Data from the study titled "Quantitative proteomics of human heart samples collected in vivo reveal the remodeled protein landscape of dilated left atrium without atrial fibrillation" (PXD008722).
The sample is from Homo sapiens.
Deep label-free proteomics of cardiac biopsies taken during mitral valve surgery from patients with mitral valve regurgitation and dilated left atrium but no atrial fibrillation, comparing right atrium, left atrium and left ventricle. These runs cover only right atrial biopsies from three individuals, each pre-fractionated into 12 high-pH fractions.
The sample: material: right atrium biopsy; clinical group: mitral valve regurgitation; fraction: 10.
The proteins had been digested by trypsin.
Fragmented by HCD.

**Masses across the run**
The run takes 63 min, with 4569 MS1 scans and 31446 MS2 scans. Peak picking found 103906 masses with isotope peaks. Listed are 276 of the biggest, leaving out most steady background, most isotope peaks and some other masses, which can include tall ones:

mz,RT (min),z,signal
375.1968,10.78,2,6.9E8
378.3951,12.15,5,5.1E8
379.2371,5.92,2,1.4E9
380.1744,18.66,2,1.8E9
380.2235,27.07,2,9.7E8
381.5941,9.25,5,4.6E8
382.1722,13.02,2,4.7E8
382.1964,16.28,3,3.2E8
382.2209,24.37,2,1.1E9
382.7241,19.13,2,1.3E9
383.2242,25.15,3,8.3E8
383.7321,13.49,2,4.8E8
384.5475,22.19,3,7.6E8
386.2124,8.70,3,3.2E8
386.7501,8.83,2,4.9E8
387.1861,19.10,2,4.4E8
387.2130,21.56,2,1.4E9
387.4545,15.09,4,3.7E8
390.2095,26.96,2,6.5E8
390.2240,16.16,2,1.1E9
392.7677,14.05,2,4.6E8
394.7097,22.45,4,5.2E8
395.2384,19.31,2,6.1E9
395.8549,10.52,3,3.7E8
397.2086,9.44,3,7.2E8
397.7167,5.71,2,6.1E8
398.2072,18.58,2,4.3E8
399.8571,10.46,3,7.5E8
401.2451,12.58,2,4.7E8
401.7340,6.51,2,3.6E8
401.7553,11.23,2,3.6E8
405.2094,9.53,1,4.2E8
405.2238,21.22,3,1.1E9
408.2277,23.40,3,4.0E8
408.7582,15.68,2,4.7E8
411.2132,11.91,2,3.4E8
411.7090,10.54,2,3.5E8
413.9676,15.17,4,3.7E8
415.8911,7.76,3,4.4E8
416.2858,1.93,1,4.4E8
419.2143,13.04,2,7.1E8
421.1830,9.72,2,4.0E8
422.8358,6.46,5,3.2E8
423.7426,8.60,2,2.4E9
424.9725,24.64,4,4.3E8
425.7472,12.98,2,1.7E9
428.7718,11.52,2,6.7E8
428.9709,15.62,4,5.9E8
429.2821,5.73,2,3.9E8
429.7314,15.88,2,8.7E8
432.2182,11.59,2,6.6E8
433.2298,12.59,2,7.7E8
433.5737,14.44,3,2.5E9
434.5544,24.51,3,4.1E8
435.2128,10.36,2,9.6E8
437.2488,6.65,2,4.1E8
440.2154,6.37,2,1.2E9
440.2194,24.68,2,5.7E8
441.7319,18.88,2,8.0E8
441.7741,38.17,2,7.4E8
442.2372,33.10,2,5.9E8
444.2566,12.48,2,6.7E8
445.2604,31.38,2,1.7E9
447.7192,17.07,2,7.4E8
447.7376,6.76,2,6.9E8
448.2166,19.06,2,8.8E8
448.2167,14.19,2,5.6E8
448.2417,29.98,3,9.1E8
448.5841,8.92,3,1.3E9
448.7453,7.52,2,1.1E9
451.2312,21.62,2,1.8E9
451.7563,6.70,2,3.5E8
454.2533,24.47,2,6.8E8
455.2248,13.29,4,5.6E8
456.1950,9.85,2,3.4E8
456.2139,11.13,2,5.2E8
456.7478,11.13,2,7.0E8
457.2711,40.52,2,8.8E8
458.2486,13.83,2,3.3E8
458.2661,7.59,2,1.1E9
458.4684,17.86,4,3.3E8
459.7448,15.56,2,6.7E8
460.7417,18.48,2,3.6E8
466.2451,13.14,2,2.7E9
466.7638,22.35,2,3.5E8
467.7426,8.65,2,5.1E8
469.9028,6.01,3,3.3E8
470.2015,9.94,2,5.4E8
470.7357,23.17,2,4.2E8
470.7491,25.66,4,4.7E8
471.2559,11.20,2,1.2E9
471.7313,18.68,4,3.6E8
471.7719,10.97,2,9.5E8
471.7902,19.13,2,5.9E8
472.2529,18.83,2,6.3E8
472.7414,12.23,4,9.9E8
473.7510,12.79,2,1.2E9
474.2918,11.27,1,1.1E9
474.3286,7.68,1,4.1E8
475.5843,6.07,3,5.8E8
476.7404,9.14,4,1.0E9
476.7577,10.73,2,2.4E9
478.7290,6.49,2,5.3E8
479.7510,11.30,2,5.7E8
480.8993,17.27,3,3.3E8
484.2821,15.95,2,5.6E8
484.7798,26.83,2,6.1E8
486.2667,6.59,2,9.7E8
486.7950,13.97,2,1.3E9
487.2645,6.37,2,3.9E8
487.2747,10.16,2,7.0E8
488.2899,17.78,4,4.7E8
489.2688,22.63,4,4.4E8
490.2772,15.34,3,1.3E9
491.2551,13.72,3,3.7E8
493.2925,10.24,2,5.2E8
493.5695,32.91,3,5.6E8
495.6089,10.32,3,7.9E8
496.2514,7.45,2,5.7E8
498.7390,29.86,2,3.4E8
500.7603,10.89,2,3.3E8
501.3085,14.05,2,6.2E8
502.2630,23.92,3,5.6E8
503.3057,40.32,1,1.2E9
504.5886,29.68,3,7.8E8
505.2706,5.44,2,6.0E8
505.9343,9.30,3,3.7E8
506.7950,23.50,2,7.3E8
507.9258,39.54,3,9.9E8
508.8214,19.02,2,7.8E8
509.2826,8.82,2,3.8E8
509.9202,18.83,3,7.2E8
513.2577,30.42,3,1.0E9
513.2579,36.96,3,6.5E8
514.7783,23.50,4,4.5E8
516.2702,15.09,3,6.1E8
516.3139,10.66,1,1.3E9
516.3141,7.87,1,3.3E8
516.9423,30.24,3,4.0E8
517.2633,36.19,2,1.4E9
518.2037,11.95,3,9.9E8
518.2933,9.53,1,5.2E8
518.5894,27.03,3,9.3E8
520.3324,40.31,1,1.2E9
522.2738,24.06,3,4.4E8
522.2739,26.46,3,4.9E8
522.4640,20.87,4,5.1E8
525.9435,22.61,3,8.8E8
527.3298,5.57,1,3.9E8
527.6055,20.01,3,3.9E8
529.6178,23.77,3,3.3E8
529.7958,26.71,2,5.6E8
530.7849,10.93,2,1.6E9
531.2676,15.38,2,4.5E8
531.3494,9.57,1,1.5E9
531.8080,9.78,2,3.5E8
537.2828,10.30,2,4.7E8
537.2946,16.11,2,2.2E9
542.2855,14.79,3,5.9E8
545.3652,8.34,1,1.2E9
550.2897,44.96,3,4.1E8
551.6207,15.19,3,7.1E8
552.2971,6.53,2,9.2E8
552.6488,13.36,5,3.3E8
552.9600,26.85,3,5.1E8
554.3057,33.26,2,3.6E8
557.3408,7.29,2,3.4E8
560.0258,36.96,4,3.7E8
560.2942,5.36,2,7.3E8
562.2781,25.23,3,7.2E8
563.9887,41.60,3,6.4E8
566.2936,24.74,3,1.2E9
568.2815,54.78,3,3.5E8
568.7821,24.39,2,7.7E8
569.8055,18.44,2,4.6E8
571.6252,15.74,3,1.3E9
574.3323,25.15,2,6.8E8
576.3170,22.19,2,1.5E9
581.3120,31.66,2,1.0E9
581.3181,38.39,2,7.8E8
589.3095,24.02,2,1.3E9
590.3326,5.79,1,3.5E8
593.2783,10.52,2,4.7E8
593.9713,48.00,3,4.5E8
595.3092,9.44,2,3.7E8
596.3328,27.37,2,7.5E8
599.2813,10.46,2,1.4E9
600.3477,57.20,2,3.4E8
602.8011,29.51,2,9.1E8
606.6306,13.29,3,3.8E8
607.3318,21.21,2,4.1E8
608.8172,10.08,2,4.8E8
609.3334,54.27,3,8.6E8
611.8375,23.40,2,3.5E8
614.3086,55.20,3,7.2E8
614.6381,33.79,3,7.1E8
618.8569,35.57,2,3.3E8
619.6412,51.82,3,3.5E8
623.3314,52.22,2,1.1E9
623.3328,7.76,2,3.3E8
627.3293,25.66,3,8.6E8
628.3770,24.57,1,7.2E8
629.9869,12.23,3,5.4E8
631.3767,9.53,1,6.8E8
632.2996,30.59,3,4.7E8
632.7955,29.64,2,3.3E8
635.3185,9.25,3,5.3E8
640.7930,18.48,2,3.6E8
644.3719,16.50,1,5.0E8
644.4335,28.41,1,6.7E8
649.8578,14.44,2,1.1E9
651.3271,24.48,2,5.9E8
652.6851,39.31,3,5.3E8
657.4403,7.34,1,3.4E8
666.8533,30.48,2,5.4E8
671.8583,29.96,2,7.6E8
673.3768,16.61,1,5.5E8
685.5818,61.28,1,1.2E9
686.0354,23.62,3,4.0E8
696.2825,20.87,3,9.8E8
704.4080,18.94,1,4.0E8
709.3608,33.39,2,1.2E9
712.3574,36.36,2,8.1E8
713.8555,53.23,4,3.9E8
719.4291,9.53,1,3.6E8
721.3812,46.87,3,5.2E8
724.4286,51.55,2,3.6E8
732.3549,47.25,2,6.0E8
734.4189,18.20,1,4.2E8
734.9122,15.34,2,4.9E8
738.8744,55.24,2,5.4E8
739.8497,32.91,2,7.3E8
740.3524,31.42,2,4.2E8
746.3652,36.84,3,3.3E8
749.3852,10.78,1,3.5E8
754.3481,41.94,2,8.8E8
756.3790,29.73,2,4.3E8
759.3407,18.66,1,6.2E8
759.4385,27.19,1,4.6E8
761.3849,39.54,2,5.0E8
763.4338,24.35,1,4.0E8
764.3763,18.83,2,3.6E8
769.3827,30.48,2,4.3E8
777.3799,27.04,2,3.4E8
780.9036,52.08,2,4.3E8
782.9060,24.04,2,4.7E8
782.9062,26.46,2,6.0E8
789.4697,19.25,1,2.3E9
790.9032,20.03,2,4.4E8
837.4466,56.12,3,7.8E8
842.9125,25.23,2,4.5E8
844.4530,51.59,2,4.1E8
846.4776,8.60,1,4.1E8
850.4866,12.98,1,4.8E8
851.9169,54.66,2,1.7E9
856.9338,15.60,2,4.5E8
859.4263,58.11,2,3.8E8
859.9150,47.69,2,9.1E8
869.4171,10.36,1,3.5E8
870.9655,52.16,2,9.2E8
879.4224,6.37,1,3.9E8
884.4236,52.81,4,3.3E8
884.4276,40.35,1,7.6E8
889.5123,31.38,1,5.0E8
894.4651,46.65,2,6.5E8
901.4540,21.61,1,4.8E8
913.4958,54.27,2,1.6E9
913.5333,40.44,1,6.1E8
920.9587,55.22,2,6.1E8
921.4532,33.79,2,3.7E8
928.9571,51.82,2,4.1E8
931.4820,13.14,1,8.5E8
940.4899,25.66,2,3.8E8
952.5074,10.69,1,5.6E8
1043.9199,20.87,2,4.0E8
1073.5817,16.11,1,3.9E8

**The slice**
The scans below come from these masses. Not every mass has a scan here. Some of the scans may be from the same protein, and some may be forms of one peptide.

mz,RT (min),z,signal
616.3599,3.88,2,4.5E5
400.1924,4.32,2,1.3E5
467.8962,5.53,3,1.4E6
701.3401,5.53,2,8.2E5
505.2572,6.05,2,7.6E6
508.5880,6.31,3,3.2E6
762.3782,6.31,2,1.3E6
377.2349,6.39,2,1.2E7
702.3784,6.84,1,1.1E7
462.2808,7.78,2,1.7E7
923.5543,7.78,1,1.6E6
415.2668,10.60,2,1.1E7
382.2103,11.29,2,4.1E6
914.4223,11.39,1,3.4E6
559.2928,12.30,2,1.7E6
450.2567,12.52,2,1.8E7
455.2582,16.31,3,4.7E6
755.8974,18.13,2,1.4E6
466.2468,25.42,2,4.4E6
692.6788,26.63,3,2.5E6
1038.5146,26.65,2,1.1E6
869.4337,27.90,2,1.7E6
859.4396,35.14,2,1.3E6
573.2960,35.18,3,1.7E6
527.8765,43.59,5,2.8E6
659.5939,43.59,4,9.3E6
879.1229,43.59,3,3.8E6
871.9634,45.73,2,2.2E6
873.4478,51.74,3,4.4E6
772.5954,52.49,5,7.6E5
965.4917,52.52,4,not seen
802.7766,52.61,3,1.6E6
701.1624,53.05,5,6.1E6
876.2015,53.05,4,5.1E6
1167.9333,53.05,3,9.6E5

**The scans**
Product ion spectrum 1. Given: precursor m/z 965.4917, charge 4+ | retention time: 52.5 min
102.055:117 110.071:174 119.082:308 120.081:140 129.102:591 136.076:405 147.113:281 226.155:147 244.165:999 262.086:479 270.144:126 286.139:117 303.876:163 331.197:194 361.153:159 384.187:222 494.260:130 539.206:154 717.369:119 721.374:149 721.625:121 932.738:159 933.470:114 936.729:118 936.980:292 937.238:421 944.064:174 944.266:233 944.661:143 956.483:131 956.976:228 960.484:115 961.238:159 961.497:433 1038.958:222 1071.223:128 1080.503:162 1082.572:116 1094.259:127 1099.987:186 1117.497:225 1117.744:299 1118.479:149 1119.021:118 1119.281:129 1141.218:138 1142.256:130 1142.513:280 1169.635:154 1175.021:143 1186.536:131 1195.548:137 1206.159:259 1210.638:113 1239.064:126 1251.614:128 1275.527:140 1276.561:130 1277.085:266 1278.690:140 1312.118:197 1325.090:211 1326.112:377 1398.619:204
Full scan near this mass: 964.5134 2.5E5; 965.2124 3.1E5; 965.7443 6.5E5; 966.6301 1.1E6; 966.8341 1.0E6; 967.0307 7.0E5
Sequence: DPDDHTVC[Carbamidomethyl]HLLFANQTEKDILLRPELEELRNK
Conf.: 60%
Fragment assignments:
- E immonium, 102.06
- H immonium, 110.07
- F immonium, 120.08
- y1-H2O, 129.10
- y1, 147.11
- b9++, 539.21
- y31++++, 936.73
- y31++++ M+1, 936.98
- y31++++ M+2, 937.24
- prec-NH3++++, 961.24
- prec-NH3++++ M+1, 961.50
- y19++, 1169.64
- y21++, 1278.69

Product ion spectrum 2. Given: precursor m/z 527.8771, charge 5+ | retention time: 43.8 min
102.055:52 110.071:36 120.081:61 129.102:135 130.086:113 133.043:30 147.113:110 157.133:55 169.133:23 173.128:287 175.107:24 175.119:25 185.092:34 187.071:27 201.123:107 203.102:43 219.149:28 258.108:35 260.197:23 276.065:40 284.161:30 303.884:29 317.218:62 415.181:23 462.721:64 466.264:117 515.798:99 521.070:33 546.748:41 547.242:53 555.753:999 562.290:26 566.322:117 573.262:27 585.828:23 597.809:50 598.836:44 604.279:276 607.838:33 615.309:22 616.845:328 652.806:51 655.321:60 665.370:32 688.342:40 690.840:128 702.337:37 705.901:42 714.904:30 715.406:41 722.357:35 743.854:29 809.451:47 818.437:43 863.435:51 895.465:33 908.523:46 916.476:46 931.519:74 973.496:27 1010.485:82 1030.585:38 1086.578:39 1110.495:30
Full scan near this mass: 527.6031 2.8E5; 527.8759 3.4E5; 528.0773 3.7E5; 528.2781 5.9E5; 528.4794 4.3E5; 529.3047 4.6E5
Sequence: C[Carbamidomethyl]DLHRLEEGPPVTTVLTREDGLK
Conf.: 99%
Fragment assignments:
- E immonium, 102.06
- H immonium, 110.07
- y1-H2O, 129.10
- y1-NH3, 130.09
- a1, 133.04
- y1, 147.11
- internal-VT-CO, 173.13
- internal-TT-CO, 175.11
- internal-TT-H2O, 185.09
- internal-EG, 187.07
- internal-VT, 201.12
- internal-TT, 203.10
- y2, 260.20
- b2, 276.07
- y3, 317.22
- internal-EDGL, 415.18
- b7++, 462.72
- y8++, 466.26
- y9++, 515.80
- b9-H2O++, 546.75
- b9-NH3++, 547.24
- b9++, 555.75
- y10++, 566.32
- b10++, 604.28
- y11-H2O++, 607.84
- y11++, 616.85
- b11++, 652.81
- b12++, 702.34
- y13-H2O++, 705.90
- y13++, 714.90
- y13++ M+1, 715.41
- b13-H2O++, 743.85
- y7, 818.44
- y8, 931.52
- y9, 1030.59
- b9, 1110.50

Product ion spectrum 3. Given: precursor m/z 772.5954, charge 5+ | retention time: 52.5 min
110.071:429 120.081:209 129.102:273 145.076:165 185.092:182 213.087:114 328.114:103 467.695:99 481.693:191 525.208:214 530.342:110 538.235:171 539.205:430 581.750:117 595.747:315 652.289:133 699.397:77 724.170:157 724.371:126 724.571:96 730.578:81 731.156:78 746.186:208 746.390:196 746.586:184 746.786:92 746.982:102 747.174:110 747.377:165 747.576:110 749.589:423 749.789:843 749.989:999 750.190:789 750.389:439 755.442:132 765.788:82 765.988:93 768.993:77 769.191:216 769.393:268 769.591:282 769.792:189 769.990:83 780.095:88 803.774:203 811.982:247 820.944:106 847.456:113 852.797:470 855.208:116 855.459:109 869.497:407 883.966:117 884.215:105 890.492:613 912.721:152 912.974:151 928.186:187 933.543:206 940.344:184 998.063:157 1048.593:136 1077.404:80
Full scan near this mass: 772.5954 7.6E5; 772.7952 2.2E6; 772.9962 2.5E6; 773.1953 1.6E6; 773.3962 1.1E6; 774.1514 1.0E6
Sequence: DPDDHTVC[Carbamidomethyl]HLLFANQTEKDILLRPELEELRNK
Conf.: 90%
Fragment assignments:
- H immonium, 110.07
- F immonium, 120.08
- y1-H2O, 129.10
- a2, 185.09
- b2, 213.09
- b3, 328.11
- y4, 530.34
- b9++, 539.21
- b10++, 595.75
- b11++, 652.29
- y17+++, 699.40
- y31^5, 749.59
- y31^5 M+1, 749.79
- y31^5 M+2, 749.99
- y31^5 M+3, 750.19
- y12++, 755.44
- prec-H2O^5, 768.99
- prec-NH3^5, 769.19
- prec-NH3^5 M+1, 769.39
- prec-NH3^5 M+2, 769.59
- prec-NH3^5 M+3, 769.79
- y19+++, 780.10
- y20+++, 803.77
- y13++, 811.98
- y21+++, 852.80
- y14++, 869.50
- y22+++, 890.49
- y23+++, 928.19
- y15++, 933.54
- b8, 940.34
- y16++, 998.06
- y17++, 1048.59
- b9, 1077.40

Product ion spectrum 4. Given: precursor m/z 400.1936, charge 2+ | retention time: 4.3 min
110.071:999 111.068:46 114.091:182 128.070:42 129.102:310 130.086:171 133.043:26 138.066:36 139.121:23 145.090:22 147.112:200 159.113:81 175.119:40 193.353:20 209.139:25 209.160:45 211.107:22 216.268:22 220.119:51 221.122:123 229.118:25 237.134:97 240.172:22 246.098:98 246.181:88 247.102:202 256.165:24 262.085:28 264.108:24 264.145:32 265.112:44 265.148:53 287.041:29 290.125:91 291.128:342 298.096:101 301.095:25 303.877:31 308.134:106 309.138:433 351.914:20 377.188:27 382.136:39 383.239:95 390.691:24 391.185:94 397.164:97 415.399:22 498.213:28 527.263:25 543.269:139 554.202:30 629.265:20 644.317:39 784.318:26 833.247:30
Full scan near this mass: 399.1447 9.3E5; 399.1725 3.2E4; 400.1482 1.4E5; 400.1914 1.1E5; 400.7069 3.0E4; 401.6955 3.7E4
Sequence: unassigned

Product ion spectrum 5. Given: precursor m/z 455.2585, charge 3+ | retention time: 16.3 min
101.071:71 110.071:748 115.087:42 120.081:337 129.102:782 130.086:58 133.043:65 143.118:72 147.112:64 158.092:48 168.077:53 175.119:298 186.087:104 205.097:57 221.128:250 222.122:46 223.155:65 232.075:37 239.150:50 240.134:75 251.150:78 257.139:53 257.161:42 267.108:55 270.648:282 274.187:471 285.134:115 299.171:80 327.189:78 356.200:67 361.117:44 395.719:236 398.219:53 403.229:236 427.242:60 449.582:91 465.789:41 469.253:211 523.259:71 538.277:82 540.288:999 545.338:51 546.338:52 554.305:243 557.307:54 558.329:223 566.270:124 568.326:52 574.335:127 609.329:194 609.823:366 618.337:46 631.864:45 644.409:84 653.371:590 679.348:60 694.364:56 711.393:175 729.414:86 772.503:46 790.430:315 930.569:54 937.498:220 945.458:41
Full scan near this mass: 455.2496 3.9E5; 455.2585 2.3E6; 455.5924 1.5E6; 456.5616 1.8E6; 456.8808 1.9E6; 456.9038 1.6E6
Sequence: KQGIFHIHEVR
Conf.: 99%
Fragment assignments:
- Q immonium, 101.07
- H immonium, 110.07
- b2-H2O++, 120.08
- y1-NH3, 158.09
- y1, 175.12
- internal-QG, 186.09
- internal-HI-CO, 223.16
- b2-H2O, 239.15
- b2-NH3, 240.13
- internal-HI, 251.15
- internal-FH-CO, 257.14
- b2, 257.16
- internal-HE, 267.11
- y4++, 270.65
- y2, 274.19
- internal-FH, 285.13
- internal-QGI, 299.17
- y5++, 327.19
- b6++, 356.20
- y6++, 395.72
- internal-IFH, 398.22
- y3, 403.23
- prec-NH3+++, 449.58
- y7++, 469.25
- y4-NH3, 523.26
- y4, 540.29
- a5, 546.34
- y9++, 554.31
- b5-NH3, 557.31
- b5, 574.34
- y10-H2O++, 609.33
- y10-NH3++, 609.82
- y10++, 618.34
- y5, 653.37
- b6-NH3, 694.36
- b6, 711.39
- y6, 790.43
- y7, 937.50

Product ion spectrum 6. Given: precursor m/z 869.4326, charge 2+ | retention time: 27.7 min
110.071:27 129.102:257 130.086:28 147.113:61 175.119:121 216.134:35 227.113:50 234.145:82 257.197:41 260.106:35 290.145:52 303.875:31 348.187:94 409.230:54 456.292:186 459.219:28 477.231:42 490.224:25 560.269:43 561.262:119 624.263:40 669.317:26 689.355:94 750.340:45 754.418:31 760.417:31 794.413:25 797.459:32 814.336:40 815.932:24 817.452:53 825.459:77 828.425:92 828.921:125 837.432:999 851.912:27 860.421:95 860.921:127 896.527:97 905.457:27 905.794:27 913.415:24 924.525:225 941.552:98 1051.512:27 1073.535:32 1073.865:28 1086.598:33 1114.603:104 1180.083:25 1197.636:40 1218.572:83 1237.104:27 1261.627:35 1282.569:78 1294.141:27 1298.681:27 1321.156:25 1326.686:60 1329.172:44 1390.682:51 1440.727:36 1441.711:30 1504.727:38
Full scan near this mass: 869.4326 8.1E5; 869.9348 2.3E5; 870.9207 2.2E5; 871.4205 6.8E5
Sequence: SRVLPSNAVW[Trp->Kynurenin]M[Oxidation]ENSK
Conf.: 90%
Fragment assignments:
- y1-H2O, 129.10
- y1-NH3, 130.09
- y1, 147.11
- y2-H2O, 216.13
- b2-NH3, 227.11
- y2, 234.15
- y3, 348.19
- b4, 456.29
- y4-H2O, 459.22
- y4, 477.23
- y5-CH4SO, 560.27
- y5, 624.26
- y6-CH4SO, 750.34
- b7, 754.42
- a8, 797.46
- y6, 814.34
- b8, 825.46
- prec-CH4SO++, 837.43
- prec-H2O++, 860.42
- prec-NH3++, 860.92
- a9, 896.53
- y7, 913.42
- b9, 924.53
- a10, 1086.60
- b10, 1114.60
- b11-CH4SO, 1197.64
- y11-CH4SO, 1218.57
- b11, 1261.63
- y11, 1282.57
- b12-CH4SO, 1326.69
- b12, 1390.68
- b13-CH4SO, 1440.73
- b13, 1504.73

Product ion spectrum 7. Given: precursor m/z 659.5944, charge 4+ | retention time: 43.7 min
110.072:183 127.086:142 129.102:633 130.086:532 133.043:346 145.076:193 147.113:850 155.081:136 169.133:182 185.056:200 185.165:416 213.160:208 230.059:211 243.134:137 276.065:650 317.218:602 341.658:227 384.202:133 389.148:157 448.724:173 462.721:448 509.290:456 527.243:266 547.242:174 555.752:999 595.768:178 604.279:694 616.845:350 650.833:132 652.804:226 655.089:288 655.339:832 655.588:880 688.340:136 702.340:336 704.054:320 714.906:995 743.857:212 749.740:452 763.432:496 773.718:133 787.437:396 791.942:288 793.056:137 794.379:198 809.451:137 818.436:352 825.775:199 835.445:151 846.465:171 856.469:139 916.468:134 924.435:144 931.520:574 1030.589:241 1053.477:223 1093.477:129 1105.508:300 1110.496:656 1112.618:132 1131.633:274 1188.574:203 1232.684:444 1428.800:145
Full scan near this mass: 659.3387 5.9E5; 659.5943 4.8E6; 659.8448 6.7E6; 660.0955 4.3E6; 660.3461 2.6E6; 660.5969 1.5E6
The same neutral mass as scan 2, at another charge and at about the same time. The peaks in common include that scan's b12++, y1, y3, y7, y8, y9, y11++ and y13++.
Sequence: C[Carbamidomethyl]DLHRLEEGPPVTTVLTREDGLK
Conf.: 99%
Fragment assignments:
- H immonium, 110.07
- internal-GP-CO, 127.09
- y1-H2O, 129.10
- y1-NH3, 130.09
- a1, 133.04
- y1, 147.11
- internal-GP, 155.08
- internal-VL-CO, 185.17
- internal-VL, 213.16
- internal-LE, 243.13
- b2, 276.07
- y3, 317.22
- b5++, 341.66
- b3, 389.15
- b7++, 462.72
- y14+++, 509.29
- b8++, 527.24
- b9-NH3++, 547.24
- b9++, 555.75
- b10-NH3++, 595.77
- b10++, 604.28
- y11++, 616.85
- b11++, 652.80
- prec-H2O++++, 655.09
- prec-NH3++++, 655.34
- prec-NH3++++ M+1, 655.59
- b12++, 702.34
- y19+++, 704.05
- y13++, 714.91
- b13-H2O++, 743.86
- y20+++, 749.74
- y14++, 763.43
- b20+++, 773.72
- y21+++, 787.44
- y15++, 791.94
- b14-H2O++, 794.38
- y7, 818.44
- y22+++, 825.78
- y16++, 856.47
- b7, 924.44
- y8, 931.52
- y9, 1030.59
- b8, 1053.48
- b9-NH3, 1093.48
- b9, 1110.50
- y10, 1131.63
- b21++, 1188.57
- y11, 1232.68
- y13, 1428.80

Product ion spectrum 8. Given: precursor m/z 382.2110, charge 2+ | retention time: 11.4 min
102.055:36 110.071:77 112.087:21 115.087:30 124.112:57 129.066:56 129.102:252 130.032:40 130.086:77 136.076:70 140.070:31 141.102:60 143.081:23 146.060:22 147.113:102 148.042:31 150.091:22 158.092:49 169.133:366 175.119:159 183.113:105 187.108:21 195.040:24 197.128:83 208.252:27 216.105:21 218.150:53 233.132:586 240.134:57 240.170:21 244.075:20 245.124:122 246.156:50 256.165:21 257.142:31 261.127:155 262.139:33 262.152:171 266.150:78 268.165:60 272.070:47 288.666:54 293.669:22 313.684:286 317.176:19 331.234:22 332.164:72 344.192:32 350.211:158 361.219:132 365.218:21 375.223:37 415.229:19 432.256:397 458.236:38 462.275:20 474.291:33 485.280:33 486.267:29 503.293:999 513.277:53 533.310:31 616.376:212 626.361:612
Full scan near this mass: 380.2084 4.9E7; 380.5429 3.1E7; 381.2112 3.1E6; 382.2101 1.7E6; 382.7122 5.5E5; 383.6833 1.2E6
Sequence: M[Oxidation]LAAVSR
Conf.: 99%
Fragment assignments:
- R-NH3 immonium, 112.09
- internal-AA-CO, 115.09
- internal-AA, 143.08
- y1-NH3, 158.09
- y1, 175.12
- internal-VS, 187.11
- b2-CH4SO, 197.13
- a2, 233.13
- y2-NH3, 245.12
- internal-LAA, 256.17
- b2, 261.13
- y2, 262.15
- b3-CH4SO, 268.17
- b3, 332.16
- y3-NH3, 344.19
- prec-CH4SO++, 350.21
- y3, 361.22
- y4-NH3, 415.23
- y4, 432.26
- y5-H2O, 485.28
- y5-NH3, 486.27
- y5, 503.29
- y6, 616.38

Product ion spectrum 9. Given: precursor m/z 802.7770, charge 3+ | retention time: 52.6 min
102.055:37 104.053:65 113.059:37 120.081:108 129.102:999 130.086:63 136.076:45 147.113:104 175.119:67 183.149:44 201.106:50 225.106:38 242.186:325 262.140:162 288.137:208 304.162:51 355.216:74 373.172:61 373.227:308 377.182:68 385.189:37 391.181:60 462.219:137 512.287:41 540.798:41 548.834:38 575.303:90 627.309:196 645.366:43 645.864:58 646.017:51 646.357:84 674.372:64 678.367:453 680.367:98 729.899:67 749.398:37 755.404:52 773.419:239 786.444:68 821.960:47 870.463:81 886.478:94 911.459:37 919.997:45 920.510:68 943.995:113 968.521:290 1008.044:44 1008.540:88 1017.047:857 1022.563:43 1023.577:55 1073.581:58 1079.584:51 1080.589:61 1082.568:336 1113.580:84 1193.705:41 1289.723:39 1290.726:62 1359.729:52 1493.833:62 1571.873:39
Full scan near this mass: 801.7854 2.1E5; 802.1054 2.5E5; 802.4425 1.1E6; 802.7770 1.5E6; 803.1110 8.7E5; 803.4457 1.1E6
Sequence: LKMPPVLEERVPINDVLAEDK as its M+1 isotope
Conf.: 99%
Fragment assignments:
- E immonium, 102.06
- M immonium, 104.05
- y1-H2O, 129.10
- y1-NH3, 130.09
- y1, 147.11
- b2, 242.19
- y2, 262.14
- b3-H2O, 355.22
- y3-H2O, 373.17
- b3, 373.23
- y3, 391.18
- y4, 462.22
- y5, 575.30
- y6, 674.37
- y18+++, 678.37
- y13++, 749.40
- y15++, 870.46
- y16++, 920.00
- y17++, 968.52
- y18-H2O++, 1008.04
- y18-NH3++, 1008.54
- y18++, 1017.05
- y19++, 1082.57
- y10, 1113.58

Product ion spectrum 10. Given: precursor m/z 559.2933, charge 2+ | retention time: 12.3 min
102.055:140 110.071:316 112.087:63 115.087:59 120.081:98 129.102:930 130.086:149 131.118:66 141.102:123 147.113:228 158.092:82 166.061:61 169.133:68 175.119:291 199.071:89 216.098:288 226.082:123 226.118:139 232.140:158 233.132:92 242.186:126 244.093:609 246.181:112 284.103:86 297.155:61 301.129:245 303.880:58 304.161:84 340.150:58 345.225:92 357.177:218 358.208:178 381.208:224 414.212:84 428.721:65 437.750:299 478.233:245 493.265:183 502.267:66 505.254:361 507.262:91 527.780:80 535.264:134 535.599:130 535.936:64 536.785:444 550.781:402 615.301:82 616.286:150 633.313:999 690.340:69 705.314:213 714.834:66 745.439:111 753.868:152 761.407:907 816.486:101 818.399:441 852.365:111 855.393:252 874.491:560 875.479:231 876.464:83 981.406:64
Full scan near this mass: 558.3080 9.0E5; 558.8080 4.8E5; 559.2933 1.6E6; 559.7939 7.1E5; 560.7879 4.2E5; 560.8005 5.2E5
Sequence: NELKQC[Carbamidomethyl]IGR
Conf.: 99%
Fragment assignments:
- E immonium, 102.06
- R-NH3 immonium, 112.09
- y1-NH3, 158.09
- y1, 175.12
- a2, 216.10
- b2-H2O, 226.08
- y2, 232.14
- internal-LK, 242.19
- b2, 244.09
- b3-NH3, 340.15
- y3, 345.23
- b3, 357.18
- y6++, 381.21
- y7++, 437.75
- y8-H2O++, 493.27
- y8++, 502.27
- y4, 505.25
- prec-NH3++, 550.78
- y5-NH3, 616.29
- y5, 633.31
- y6, 761.41
- y7, 874.49

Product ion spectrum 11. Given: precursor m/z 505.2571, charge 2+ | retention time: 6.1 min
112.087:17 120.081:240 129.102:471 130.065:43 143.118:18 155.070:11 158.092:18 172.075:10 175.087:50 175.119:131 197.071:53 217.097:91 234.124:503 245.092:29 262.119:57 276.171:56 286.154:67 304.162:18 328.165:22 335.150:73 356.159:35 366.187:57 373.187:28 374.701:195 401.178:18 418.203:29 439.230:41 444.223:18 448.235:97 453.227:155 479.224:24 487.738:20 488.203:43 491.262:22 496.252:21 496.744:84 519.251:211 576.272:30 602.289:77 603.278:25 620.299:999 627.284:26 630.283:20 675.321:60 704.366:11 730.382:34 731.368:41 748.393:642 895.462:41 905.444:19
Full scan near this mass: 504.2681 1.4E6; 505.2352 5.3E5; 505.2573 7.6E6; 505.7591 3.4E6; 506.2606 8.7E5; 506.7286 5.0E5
Sequence: NFKTTNER
Conf.: 99%
Fragment assignments:
- R-NH3 immonium, 112.09
- F immonium, 120.08
- y1-NH3, 158.09
- y1, 175.12
- a2, 234.12
- b2-NH3, 245.09
- b2, 262.12
- internal-FK, 276.17
- y2-H2O, 286.15
- y2, 304.16
- y6-NH3++, 366.19
- b3-NH3, 373.19
- y6++, 374.70
- y3-NH3, 401.18
- y3, 418.20
- y7-H2O++, 439.23
- y7++, 448.24
- b4, 491.26
- prec-H2O++, 496.25
- prec-NH3++, 496.74
- y4, 519.25
- y5-H2O, 602.29
- y5-NH3, 603.28
- y5, 620.30
- y6-H2O, 730.38
- y6-NH3, 731.37
- y6, 748.39
- y7, 895.46

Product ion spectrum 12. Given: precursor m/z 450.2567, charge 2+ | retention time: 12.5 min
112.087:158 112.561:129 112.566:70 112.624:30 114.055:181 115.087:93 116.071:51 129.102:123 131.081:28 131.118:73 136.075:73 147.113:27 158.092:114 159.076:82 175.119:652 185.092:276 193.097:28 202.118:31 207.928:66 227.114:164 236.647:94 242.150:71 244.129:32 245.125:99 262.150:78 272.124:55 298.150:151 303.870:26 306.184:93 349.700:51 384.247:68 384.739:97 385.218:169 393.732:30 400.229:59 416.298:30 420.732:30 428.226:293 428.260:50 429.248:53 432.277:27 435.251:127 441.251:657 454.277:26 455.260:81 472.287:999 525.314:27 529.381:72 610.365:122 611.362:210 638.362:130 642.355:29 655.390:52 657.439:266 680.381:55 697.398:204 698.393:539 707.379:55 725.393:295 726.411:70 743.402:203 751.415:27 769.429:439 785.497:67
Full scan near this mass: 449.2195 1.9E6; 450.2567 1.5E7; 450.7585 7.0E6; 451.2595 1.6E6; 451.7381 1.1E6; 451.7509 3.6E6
Sequence: [Acetyl]-AASRPLSR
Conf.: 99%
Fragment assignments:
- R-NH3 immonium, 112.09
- b1, 114.06
- internal-AS-CO, 131.08
- y1-NH3, 158.09
- internal-AS, 159.08
- y1, 175.12
- b2, 185.09
- y4++, 236.65
- a3, 244.13
- y2-NH3, 245.13
- y2, 262.15
- b3, 272.12
- y5-NH3++, 306.18
- y6-NH3++, 349.70
- y7-NH3++, 385.22
- y7++, 393.73
- a4, 400.23
- b4, 428.23
- prec-H2O++, 441.25
- y4-H2O, 454.28
- y4-NH3, 455.26
- y4, 472.29
- a6, 610.37
- y5-NH3, 611.36
- b6, 638.36
- a7, 697.40
- y6-NH3, 698.39
- b7-H2O, 707.38
- b7, 725.39
- y7-NH3, 769.43

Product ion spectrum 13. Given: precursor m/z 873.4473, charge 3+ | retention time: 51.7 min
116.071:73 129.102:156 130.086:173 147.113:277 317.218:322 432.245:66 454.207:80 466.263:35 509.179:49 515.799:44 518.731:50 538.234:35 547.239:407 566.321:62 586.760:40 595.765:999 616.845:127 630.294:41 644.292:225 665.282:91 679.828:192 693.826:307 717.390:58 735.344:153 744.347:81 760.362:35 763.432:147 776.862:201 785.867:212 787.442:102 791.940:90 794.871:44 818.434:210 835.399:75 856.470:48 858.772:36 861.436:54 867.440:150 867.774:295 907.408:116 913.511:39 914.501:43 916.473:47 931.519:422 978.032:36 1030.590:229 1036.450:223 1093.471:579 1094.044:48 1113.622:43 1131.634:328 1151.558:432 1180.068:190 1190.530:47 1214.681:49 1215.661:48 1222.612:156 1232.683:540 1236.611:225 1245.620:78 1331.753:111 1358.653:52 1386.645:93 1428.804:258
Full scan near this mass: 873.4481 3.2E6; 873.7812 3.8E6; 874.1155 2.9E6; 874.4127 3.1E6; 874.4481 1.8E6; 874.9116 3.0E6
Relative to scan 7, the neutral mass is about 17.03 Da lighter. Recurring here: that scan's y9, y10, y11, y11++, y13, y14++, y15++ and y16++. Moved by the same mass, divided by the ion's charge: that scan's b7 to 907.41, b7++ to 454.21, b8 to 1036.45, b8++ to 518.73, b9 to 1093.47.
Sequence: C[Pyro-carbamidomethyl]DLHRLEEGPPVTTVLTREDGLK
Conf.: 70%
Fragment assignments:
- y1-H2O, 129.10
- y1-NH3, 130.09
- y1, 147.11
- y3, 317.22
- y4, 432.25
- b7++, 454.21
- y8++, 466.26
- b4, 509.18
- y9++, 515.80
- b8++, 518.73
- b9-H2O++, 538.23
- b9++, 547.24
- y10++, 566.32
- b10-H2O++, 586.76
- b10++, 595.77
- y11++, 616.85
- b11++, 644.29
- b5, 665.28
- b12++, 693.83
- y6, 717.39
- b13-H2O++, 735.34
- b13++, 744.35
- y14++, 763.43
- b14-H2O++, 785.87
- y15++, 791.94
- b14++, 794.87
- y7, 818.43
- b15-H2O++, 835.40
- y16++, 856.47
- prec-H2O+++, 867.44
- prec-NH3+++, 867.77
- b7, 907.41
- y8-H2O, 913.51
- y8-NH3, 914.50
- y8, 931.52
- y9, 1030.59
- b8, 1036.45
- b9, 1093.47
- b19++, 1094.04
- y10-H2O, 1113.62
- y10, 1131.63
- b20++, 1151.56
- b21++, 1180.07
- b10, 1190.53
- y11-H2O, 1214.68
- y11-NH3, 1215.66
- y11, 1232.68
- b22++, 1236.61
- y12, 1331.75
- a12, 1358.65
- b12, 1386.65
- y13, 1428.80

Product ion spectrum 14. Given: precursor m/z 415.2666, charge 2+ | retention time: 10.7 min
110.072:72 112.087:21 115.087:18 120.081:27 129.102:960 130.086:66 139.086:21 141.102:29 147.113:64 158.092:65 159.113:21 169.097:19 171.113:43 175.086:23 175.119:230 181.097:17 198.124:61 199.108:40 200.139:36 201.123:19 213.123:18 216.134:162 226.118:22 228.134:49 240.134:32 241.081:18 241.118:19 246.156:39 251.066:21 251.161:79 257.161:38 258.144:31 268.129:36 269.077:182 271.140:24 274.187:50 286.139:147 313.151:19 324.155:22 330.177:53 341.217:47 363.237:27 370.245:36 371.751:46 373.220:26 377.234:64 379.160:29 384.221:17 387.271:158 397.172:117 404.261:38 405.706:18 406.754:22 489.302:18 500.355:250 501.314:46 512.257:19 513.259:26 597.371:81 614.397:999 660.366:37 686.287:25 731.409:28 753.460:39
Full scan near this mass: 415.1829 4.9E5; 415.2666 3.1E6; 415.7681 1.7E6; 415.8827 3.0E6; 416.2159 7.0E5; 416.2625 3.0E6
Sequence: SKNILVR
Conf.: 95%
Fragment assignments:
- R-NH3 immonium, 112.09
- y1-NH3, 158.09
- y1, 175.12
- b2-H2O, 198.12
- b2-NH3, 199.11
- internal-NI-CO, 200.14
- b2, 216.13
- internal-NI, 228.13
- y2-NH3, 257.16
- y2, 274.19
- b3-NH3, 313.15
- b3, 330.18
- internal-NIL, 341.22
- y6-NH3++, 363.24
- y3-NH3, 370.25
- y6++, 371.75
- y3, 387.27
- prec-NH3++, 406.75
- y4, 500.36
- y5-NH3, 597.37
- y5, 614.40

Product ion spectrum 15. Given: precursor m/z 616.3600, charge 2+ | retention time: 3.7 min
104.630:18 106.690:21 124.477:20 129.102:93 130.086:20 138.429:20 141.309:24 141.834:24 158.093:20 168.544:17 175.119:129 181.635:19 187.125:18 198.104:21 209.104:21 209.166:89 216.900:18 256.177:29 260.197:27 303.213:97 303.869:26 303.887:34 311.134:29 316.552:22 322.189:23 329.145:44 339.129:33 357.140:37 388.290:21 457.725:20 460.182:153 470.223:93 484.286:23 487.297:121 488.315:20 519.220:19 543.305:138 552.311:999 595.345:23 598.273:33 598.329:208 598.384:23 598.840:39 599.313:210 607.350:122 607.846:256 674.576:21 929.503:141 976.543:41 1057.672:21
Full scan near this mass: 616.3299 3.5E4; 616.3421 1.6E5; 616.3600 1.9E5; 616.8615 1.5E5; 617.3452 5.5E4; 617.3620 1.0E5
Sequence: unassigned

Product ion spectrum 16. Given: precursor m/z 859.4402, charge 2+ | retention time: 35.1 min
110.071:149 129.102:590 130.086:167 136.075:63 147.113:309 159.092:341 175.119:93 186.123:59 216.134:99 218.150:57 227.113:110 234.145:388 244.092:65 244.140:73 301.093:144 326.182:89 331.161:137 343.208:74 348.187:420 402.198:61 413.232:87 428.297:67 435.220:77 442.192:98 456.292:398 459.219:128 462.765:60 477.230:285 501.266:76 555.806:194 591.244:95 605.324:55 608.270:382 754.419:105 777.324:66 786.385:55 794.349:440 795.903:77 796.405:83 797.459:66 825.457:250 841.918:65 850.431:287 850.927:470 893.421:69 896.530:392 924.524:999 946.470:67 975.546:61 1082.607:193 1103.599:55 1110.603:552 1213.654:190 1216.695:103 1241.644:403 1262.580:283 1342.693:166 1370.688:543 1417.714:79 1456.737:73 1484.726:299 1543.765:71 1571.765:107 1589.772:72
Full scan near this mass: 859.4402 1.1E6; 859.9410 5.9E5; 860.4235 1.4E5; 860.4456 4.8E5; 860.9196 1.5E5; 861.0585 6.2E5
Relative to scan 6, this peptide measures about 19.98 Da lighter. Shared peaks include scan 6's b4, b7, b8, b9, y1, y2, y3 and y4. Moved by the same mass: that scan's b11 to 1241.64, b12 to 1370.69, b13 to 1484.73, y6 to 794.35, y7 to 893.42.
Sequence: SRVLPSNAVWMENSK
Conf.: 99%
Fragment assignments:
- y1-H2O, 129.10
- y1-NH3, 130.09
- y1, 147.11
- W immonium, 159.09
- y2-H2O, 216.13
- b2-NH3, 227.11
- y2, 234.15
- internal-EN, 244.09
- b2, 244.14
- b3-NH3, 326.18
- y3-NH3, 331.16
- b3, 343.21
- y3, 348.19
- b8++, 413.23
- a4, 428.30
- b4, 456.29
- y4-H2O, 459.22
- b9++, 462.77
- y4, 477.23
- b10++, 555.81
- y5-NH3, 591.24
- y5, 608.27
- b7, 754.42
- y6-NH3, 777.32
- b14++, 786.39
- y6, 794.35
- a8, 797.46
- b8, 825.46
- prec-H2O++, 850.43
- prec-NH3++, 850.93
- y7, 893.42
- a9, 896.53
- b9, 924.52
- a10, 1082.61
- b10, 1110.60
- a11, 1213.65
- b11, 1241.64
- y11, 1262.58
- a12, 1342.69
- b12, 1370.69
- a13, 1456.74
- b13, 1484.73
- a14, 1543.77
- b14, 1571.77

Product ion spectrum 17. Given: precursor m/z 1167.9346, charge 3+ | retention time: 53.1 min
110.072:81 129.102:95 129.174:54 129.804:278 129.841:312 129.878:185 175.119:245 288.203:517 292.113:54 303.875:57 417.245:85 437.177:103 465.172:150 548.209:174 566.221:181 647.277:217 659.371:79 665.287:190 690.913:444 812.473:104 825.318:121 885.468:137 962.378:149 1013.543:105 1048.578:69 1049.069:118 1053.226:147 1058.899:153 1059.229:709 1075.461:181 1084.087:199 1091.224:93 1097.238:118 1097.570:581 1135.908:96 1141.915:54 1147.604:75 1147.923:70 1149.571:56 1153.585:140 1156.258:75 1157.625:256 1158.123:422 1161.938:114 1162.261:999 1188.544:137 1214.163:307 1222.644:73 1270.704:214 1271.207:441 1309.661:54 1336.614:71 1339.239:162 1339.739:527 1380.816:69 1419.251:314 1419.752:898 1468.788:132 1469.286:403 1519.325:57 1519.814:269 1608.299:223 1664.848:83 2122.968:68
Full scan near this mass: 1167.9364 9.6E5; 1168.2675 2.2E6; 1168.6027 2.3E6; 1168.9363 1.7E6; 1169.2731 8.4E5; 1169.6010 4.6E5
Sequence: PDDHTVC[Carbamidomethyl]HLLFANQTEKDILLRPELEELR
Conf.: 99%
Fragment assignments:
- H immonium, 110.07
- y1, 175.12
- y2, 288.20
- y3, 417.25
- a4, 437.18
- b4, 465.17
- b5-H2O, 548.21
- b5, 566.22
- b6-H2O, 647.28
- y5, 659.37
- b6, 665.29
- y11++, 690.91
- y13++, 812.47
- b7, 825.32
- y7, 885.47
- b8, 962.38
- y17++, 1048.58
- y26+++, 1058.90
- b9, 1075.46
- y18++, 1084.09
- y27+++, 1097.24
- y19++, 1157.63
- y19++ M+1, 1158.12
- prec-NH3+++, 1162.26
- b10, 1188.54
- y20++, 1214.16
- y21++, 1270.70
- y21++ M+1, 1271.21
- y22++, 1339.24
- y11, 1380.82
- y23++, 1419.25
- y23++ M+1, 1419.75
- y24++, 1468.79
- y24++ M+1, 1469.29

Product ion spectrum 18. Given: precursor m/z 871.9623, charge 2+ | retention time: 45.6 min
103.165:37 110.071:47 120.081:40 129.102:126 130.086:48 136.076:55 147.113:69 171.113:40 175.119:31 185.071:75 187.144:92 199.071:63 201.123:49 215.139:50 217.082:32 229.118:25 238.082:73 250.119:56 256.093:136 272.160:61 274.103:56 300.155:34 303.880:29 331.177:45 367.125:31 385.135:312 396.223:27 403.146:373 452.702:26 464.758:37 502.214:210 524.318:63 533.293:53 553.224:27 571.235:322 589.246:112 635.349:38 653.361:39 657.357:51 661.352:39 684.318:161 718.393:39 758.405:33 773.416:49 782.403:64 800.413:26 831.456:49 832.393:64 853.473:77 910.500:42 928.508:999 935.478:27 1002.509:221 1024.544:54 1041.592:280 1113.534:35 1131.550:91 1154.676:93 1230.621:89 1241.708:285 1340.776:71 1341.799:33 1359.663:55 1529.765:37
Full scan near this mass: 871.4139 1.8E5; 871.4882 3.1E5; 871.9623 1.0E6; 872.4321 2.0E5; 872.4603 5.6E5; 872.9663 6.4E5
Sequence: [Acetyl]-GSSEVSIIPGLQKEEK
Conf.: 99%
Fragment assignments:
- y1-H2O, 129.10
- y1-NH3, 130.09
- y1, 147.11
- internal-GL, 171.11
- internal-SE-H2O, 199.07
- internal-SI, 201.12
- internal-SE, 217.08
- internal-EV, 229.12
- b3-H2O, 256.09
- b3, 274.10
- b4-H2O, 385.14
- internal-PGLQ, 396.22
- b4, 403.15
- y8++, 464.76
- b5, 502.21
- internal-PGLQK, 524.32
- y4, 533.29
- b6-H2O, 571.24
- b6, 589.25
- internal-PGLQKE, 653.36
- y5, 661.35
- b7-H2O, 684.32
- y7, 831.46
- y8-H2O, 910.50
- y8, 928.51
- y9, 1041.59
- y10, 1154.68
- y11, 1241.71
- y12, 1340.78

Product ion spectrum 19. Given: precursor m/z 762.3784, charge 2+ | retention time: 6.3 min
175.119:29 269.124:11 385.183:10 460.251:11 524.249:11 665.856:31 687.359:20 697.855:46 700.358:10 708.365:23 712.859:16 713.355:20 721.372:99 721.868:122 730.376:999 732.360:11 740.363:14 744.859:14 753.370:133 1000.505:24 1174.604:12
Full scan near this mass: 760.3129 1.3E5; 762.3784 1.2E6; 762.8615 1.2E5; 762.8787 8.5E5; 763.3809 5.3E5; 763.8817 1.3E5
Sequence: EREQTKVEM[Oxidation]TTR
Conf.: 90%
Fragment assignments:
- y1, 175.12
- b2-NH3, 269.12
- y4-CH4SO, 460.25
- y4, 524.25
- y11-CH4SO++, 665.86
- y11++, 697.86
- prec-CH4SO++, 730.38
- prec-H2O++, 753.37
- b8, 1000.51
- y10-CH4SO, 1174.60

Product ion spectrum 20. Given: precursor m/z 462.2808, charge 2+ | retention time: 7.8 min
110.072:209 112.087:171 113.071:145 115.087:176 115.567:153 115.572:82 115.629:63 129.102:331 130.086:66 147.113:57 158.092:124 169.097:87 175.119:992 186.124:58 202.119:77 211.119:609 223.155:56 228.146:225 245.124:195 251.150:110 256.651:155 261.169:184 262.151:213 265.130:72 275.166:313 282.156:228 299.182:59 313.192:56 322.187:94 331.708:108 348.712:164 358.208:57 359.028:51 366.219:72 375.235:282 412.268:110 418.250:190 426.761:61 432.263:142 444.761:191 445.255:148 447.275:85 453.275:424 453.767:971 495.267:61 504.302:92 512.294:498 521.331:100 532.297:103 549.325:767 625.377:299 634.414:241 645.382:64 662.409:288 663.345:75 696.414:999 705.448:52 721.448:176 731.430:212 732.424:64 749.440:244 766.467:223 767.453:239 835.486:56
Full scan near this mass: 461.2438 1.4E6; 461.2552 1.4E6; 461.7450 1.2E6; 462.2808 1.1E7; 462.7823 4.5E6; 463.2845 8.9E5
Sequence: ARALHISR
Conf.: 99%
Fragment assignments:
- H immonium, 110.07
- R-NH3 immonium, 112.09
- y1-NH3, 158.09
- y1, 175.12
- b2-NH3, 211.12
- internal-LH-CO, 223.16
- b2, 228.15
- y2-NH3, 245.12
- internal-LH, 251.15
- y4++, 256.65
- y2, 262.15
- b5++, 275.17
- b3-NH3, 282.16
- b3, 299.18
- y5++, 313.19
- internal-ALH, 322.19
- b6++, 331.71
- y6++, 348.71
- y3-NH3, 358.21
- b7-H2O++, 366.22
- y3, 375.24
- b4, 412.27
- y7-NH3++, 418.25
- y7++, 426.76
- prec-H2O++, 453.28
- prec-NH3++, 453.77
- y4-NH3, 495.27
- y4, 512.29
- a5, 521.33
- b5-NH3, 532.30
- b5, 549.33
- y5, 625.38
- a6, 634.41
- b6-NH3, 645.38
- b6, 662.41
- y6, 696.41
- a7, 721.45
- b7-H2O, 731.43
- b7, 749.44
- y7-NH3, 835.49

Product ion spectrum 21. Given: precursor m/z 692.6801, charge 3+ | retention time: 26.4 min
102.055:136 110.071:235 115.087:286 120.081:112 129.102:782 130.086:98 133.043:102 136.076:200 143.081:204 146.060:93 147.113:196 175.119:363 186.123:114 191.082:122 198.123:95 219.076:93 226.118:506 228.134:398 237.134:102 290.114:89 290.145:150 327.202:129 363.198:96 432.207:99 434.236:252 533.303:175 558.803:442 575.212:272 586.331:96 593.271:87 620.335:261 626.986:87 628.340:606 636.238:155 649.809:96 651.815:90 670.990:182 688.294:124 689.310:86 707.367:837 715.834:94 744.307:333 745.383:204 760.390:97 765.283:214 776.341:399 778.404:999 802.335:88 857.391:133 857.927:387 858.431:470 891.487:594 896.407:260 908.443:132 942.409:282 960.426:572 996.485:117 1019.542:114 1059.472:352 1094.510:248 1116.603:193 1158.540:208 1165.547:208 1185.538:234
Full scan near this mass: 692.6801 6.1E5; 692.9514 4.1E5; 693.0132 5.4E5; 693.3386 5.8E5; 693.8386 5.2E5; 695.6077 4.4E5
Sequence: KTSN[Deamidated]SQEPSPQLASSVASTR
Conf.: 85%
Could also be: KTSNSQ[Deamidated]EPSPQLASSVASTR [10%]
These differ only in where the modification sits.
Fragment assignments for the first candidate:
- E immonium, 102.06
- y1, 175.12
- y3, 363.20
- b4, 432.21
- y4, 434.24
- y5, 533.30
- y11++, 558.80
- b11++, 593.27
- y6, 620.34
- b12++, 649.81
- y7, 707.37
- y8-H2O, 760.39
- b7, 776.34
- y8, 778.40
- y9, 891.49
- b9-H2O, 942.41
- b9, 960.43
- y10, 1019.54
- y11, 1116.60
- b11, 1185.54

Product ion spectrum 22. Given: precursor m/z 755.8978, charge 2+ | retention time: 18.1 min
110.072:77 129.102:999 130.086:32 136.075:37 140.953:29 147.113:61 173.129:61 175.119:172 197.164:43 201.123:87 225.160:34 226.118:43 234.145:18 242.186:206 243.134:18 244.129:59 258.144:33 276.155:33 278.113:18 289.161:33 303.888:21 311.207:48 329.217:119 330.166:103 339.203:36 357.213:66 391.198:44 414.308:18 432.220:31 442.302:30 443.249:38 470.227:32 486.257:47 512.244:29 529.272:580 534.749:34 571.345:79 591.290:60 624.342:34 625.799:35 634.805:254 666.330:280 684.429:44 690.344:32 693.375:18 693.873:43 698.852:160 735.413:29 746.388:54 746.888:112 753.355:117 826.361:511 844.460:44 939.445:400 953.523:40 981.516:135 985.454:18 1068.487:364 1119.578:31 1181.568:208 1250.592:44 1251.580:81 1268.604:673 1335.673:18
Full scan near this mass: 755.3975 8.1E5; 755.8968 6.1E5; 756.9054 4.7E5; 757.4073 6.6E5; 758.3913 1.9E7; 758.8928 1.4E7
Sequence: LKSLEIC[Carbamidomethyl]HPQER as its M+1 isotope
Conf.: 99%
Fragment assignments:
- H immonium, 110.07
- internal-SL-CO, 173.13
- y1, 175.12
- internal-SL, 201.12
- b2-NH3, 225.16
- internal-PQ, 226.12
- b2, 242.19
- internal-LE, 243.13
- b3-H2O, 311.21
- b3, 329.22
- internal-SLE, 330.17
- a4, 414.31
- y3, 432.22
- b4, 442.30
- internal-SLEI, 443.25
- y7++, 470.23
- y4-NH3, 512.24
- y4, 529.27
- y8++, 534.75
- b5, 571.35
- y9++, 591.29
- y10-H2O++, 625.80
- y10++, 634.81
- y5, 666.33
- b6, 684.43
- y11-NH3++, 690.34
- y11++, 698.85
- prec-H2O++, 746.39
- prec-NH3++, 746.89
- y6, 826.36
- b7, 844.46
- y7, 939.45
- a8, 953.52
- b8, 981.52
- y8, 1068.49
- y9, 1181.57
- y10-H2O, 1250.59
- y10-NH3, 1251.58
- y10, 1268.60
- b11, 1335.67

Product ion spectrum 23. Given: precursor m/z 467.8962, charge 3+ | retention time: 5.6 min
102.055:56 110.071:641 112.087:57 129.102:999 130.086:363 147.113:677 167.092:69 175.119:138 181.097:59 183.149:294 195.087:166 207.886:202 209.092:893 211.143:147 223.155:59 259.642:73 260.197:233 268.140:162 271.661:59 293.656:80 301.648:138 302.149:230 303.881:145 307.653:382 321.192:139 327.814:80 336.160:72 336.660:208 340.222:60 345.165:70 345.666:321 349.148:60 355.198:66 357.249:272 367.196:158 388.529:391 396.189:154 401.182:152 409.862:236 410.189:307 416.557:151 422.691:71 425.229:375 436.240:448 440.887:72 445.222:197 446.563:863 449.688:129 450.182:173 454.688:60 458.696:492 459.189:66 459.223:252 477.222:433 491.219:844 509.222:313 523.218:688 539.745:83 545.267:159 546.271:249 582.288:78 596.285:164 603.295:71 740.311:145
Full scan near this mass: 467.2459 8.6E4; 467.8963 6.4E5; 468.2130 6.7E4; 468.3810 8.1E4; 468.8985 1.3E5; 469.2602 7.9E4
Sequence: RRGEDM[Oxidation]M[Oxidation]HPLK
Conf.: 99%
Fragment assignments:
- E immonium, 102.06
- H immonium, 110.07
- R-NH3 immonium, 112.09
- y1-H2O, 129.10
- y1-NH3, 130.09
- y1, 147.11
- y2, 260.20
- b5++, 307.65
- y3-NH3, 340.22
- y3, 357.25
- prec-CH4SO+++, 446.56
- b7++, 454.69
- b8++, 523.22
- b5-H2O, 596.29

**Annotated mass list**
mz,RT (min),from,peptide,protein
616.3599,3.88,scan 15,unlabelled,-
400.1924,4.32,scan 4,unlabelled,-
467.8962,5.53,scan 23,RRGEDM[Oxidation]M[Oxidation]HPLK,DNAJA2
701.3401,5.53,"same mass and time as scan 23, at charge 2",RRGEDM[Oxidation]M[Oxidation]HPLK,DNAJA2
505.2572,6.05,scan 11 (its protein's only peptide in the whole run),NFKTTNER,DAP3 (rests on one peptide)
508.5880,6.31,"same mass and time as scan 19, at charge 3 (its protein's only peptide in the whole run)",EREQTKVEM[Oxidation]TTR,SLC4A3 (rests on one peptide)
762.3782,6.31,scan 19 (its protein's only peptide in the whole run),EREQTKVEM[Oxidation]TTR,SLC4A3 (rests on one peptide)
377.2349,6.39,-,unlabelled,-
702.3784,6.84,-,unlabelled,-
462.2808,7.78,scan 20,ARALHISR,MCCC2
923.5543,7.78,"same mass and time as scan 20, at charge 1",ARALHISR,MCCC2
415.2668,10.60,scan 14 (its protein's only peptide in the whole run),SKNILVR,MRPL33 (rests on one peptide)
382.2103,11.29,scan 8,M[Oxidation]LAAVSR,PDHA1
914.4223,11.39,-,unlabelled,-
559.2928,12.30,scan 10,NELKQC[Carbamidomethyl]IGR,TRIM25
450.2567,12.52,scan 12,[Acetyl]-AASRPLSR,FAHD1
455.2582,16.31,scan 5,KQGIFHIHEVR,ACOT9
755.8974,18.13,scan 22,LKSLEIC[Carbamidomethyl]HPQER as its M+1 isotope,ACOT9
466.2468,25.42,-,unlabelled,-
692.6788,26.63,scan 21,KTSN[Deamidated]SQEPSPQLASSVASTR (site uncertain),PDLIM5
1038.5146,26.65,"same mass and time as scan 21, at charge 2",KTSN[Deamidated]SQEPSPQLASSVASTR (site uncertain),PDLIM5
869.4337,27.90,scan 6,SRVLPSNAVW[Trp->Kynurenin]M[Oxidation]ENSK,ACOT9
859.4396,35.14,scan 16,SRVLPSNAVWMENSK,ACOT9
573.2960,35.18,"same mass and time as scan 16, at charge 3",SRVLPSNAVWMENSK,ACOT9
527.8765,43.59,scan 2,C[Carbamidomethyl]DLHRLEEGPPVTTVLTREDGLK,PDHA1
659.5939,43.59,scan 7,C[Carbamidomethyl]DLHRLEEGPPVTTVLTREDGLK,PDHA1
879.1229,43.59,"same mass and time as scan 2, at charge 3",C[Carbamidomethyl]DLHRLEEGPPVTTVLTREDGLK,PDHA1
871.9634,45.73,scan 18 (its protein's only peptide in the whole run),[Acetyl]-GSSEVSIIPGLQKEEK,PLA2G4C (rests on one peptide)
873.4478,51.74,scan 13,C[Pyro-carbamidomethyl]DLHRLEEGPPVTTVLTREDGLK (uncertain),"PDHA1, if the peptide is right"
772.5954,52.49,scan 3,DPDDHTVC[Carbamidomethyl]HLLFANQTEKDILLRPELEELRNK,CYB5R3
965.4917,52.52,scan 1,DPDDHTVC[Carbamidomethyl]HLLFANQTEKDILLRPELEELRNK (uncertain),"CYB5R3, if the peptide is right"
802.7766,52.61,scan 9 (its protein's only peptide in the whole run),LKMPPVLEERVPINDVLAEDK as its M+1 isotope,MRPS22 (rests on one peptide)
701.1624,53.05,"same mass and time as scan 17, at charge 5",PDDHTVC[Carbamidomethyl]HLLFANQTEKDILLRPELEELR,CYB5R3
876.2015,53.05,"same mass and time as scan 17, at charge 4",PDDHTVC[Carbamidomethyl]HLLFANQTEKDILLRPELEELR,CYB5R3
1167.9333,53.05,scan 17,PDDHTVC[Carbamidomethyl]HLLFANQTEKDILLRPELEELR,CYB5R3

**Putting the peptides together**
- Scans 2, 7 and 8: 2 peptides of Pyruvate dehydrogenase E1 component subunit alpha, somatic form, mitochondrial (PDHA1, P08559). These scans cover residues 4-10 and 41-63 of its 390 residues. Scan 13 may belong here too.
- Scans 3 and 17: 2 peptides of NADH-cytochrome b5 reductase 3 (CYB5R3, P00387). These scans cover residues 197-228 of its 301 residues. Scan 1 may belong here too.
- Scans 5, 6, 16 and 22: 3 peptides of Acyl-coenzyme A thioesterase 9, mitochondrial (ACOT9, Q9Y305). These scans cover residues 31-41 and 278-304 of its 439 residues.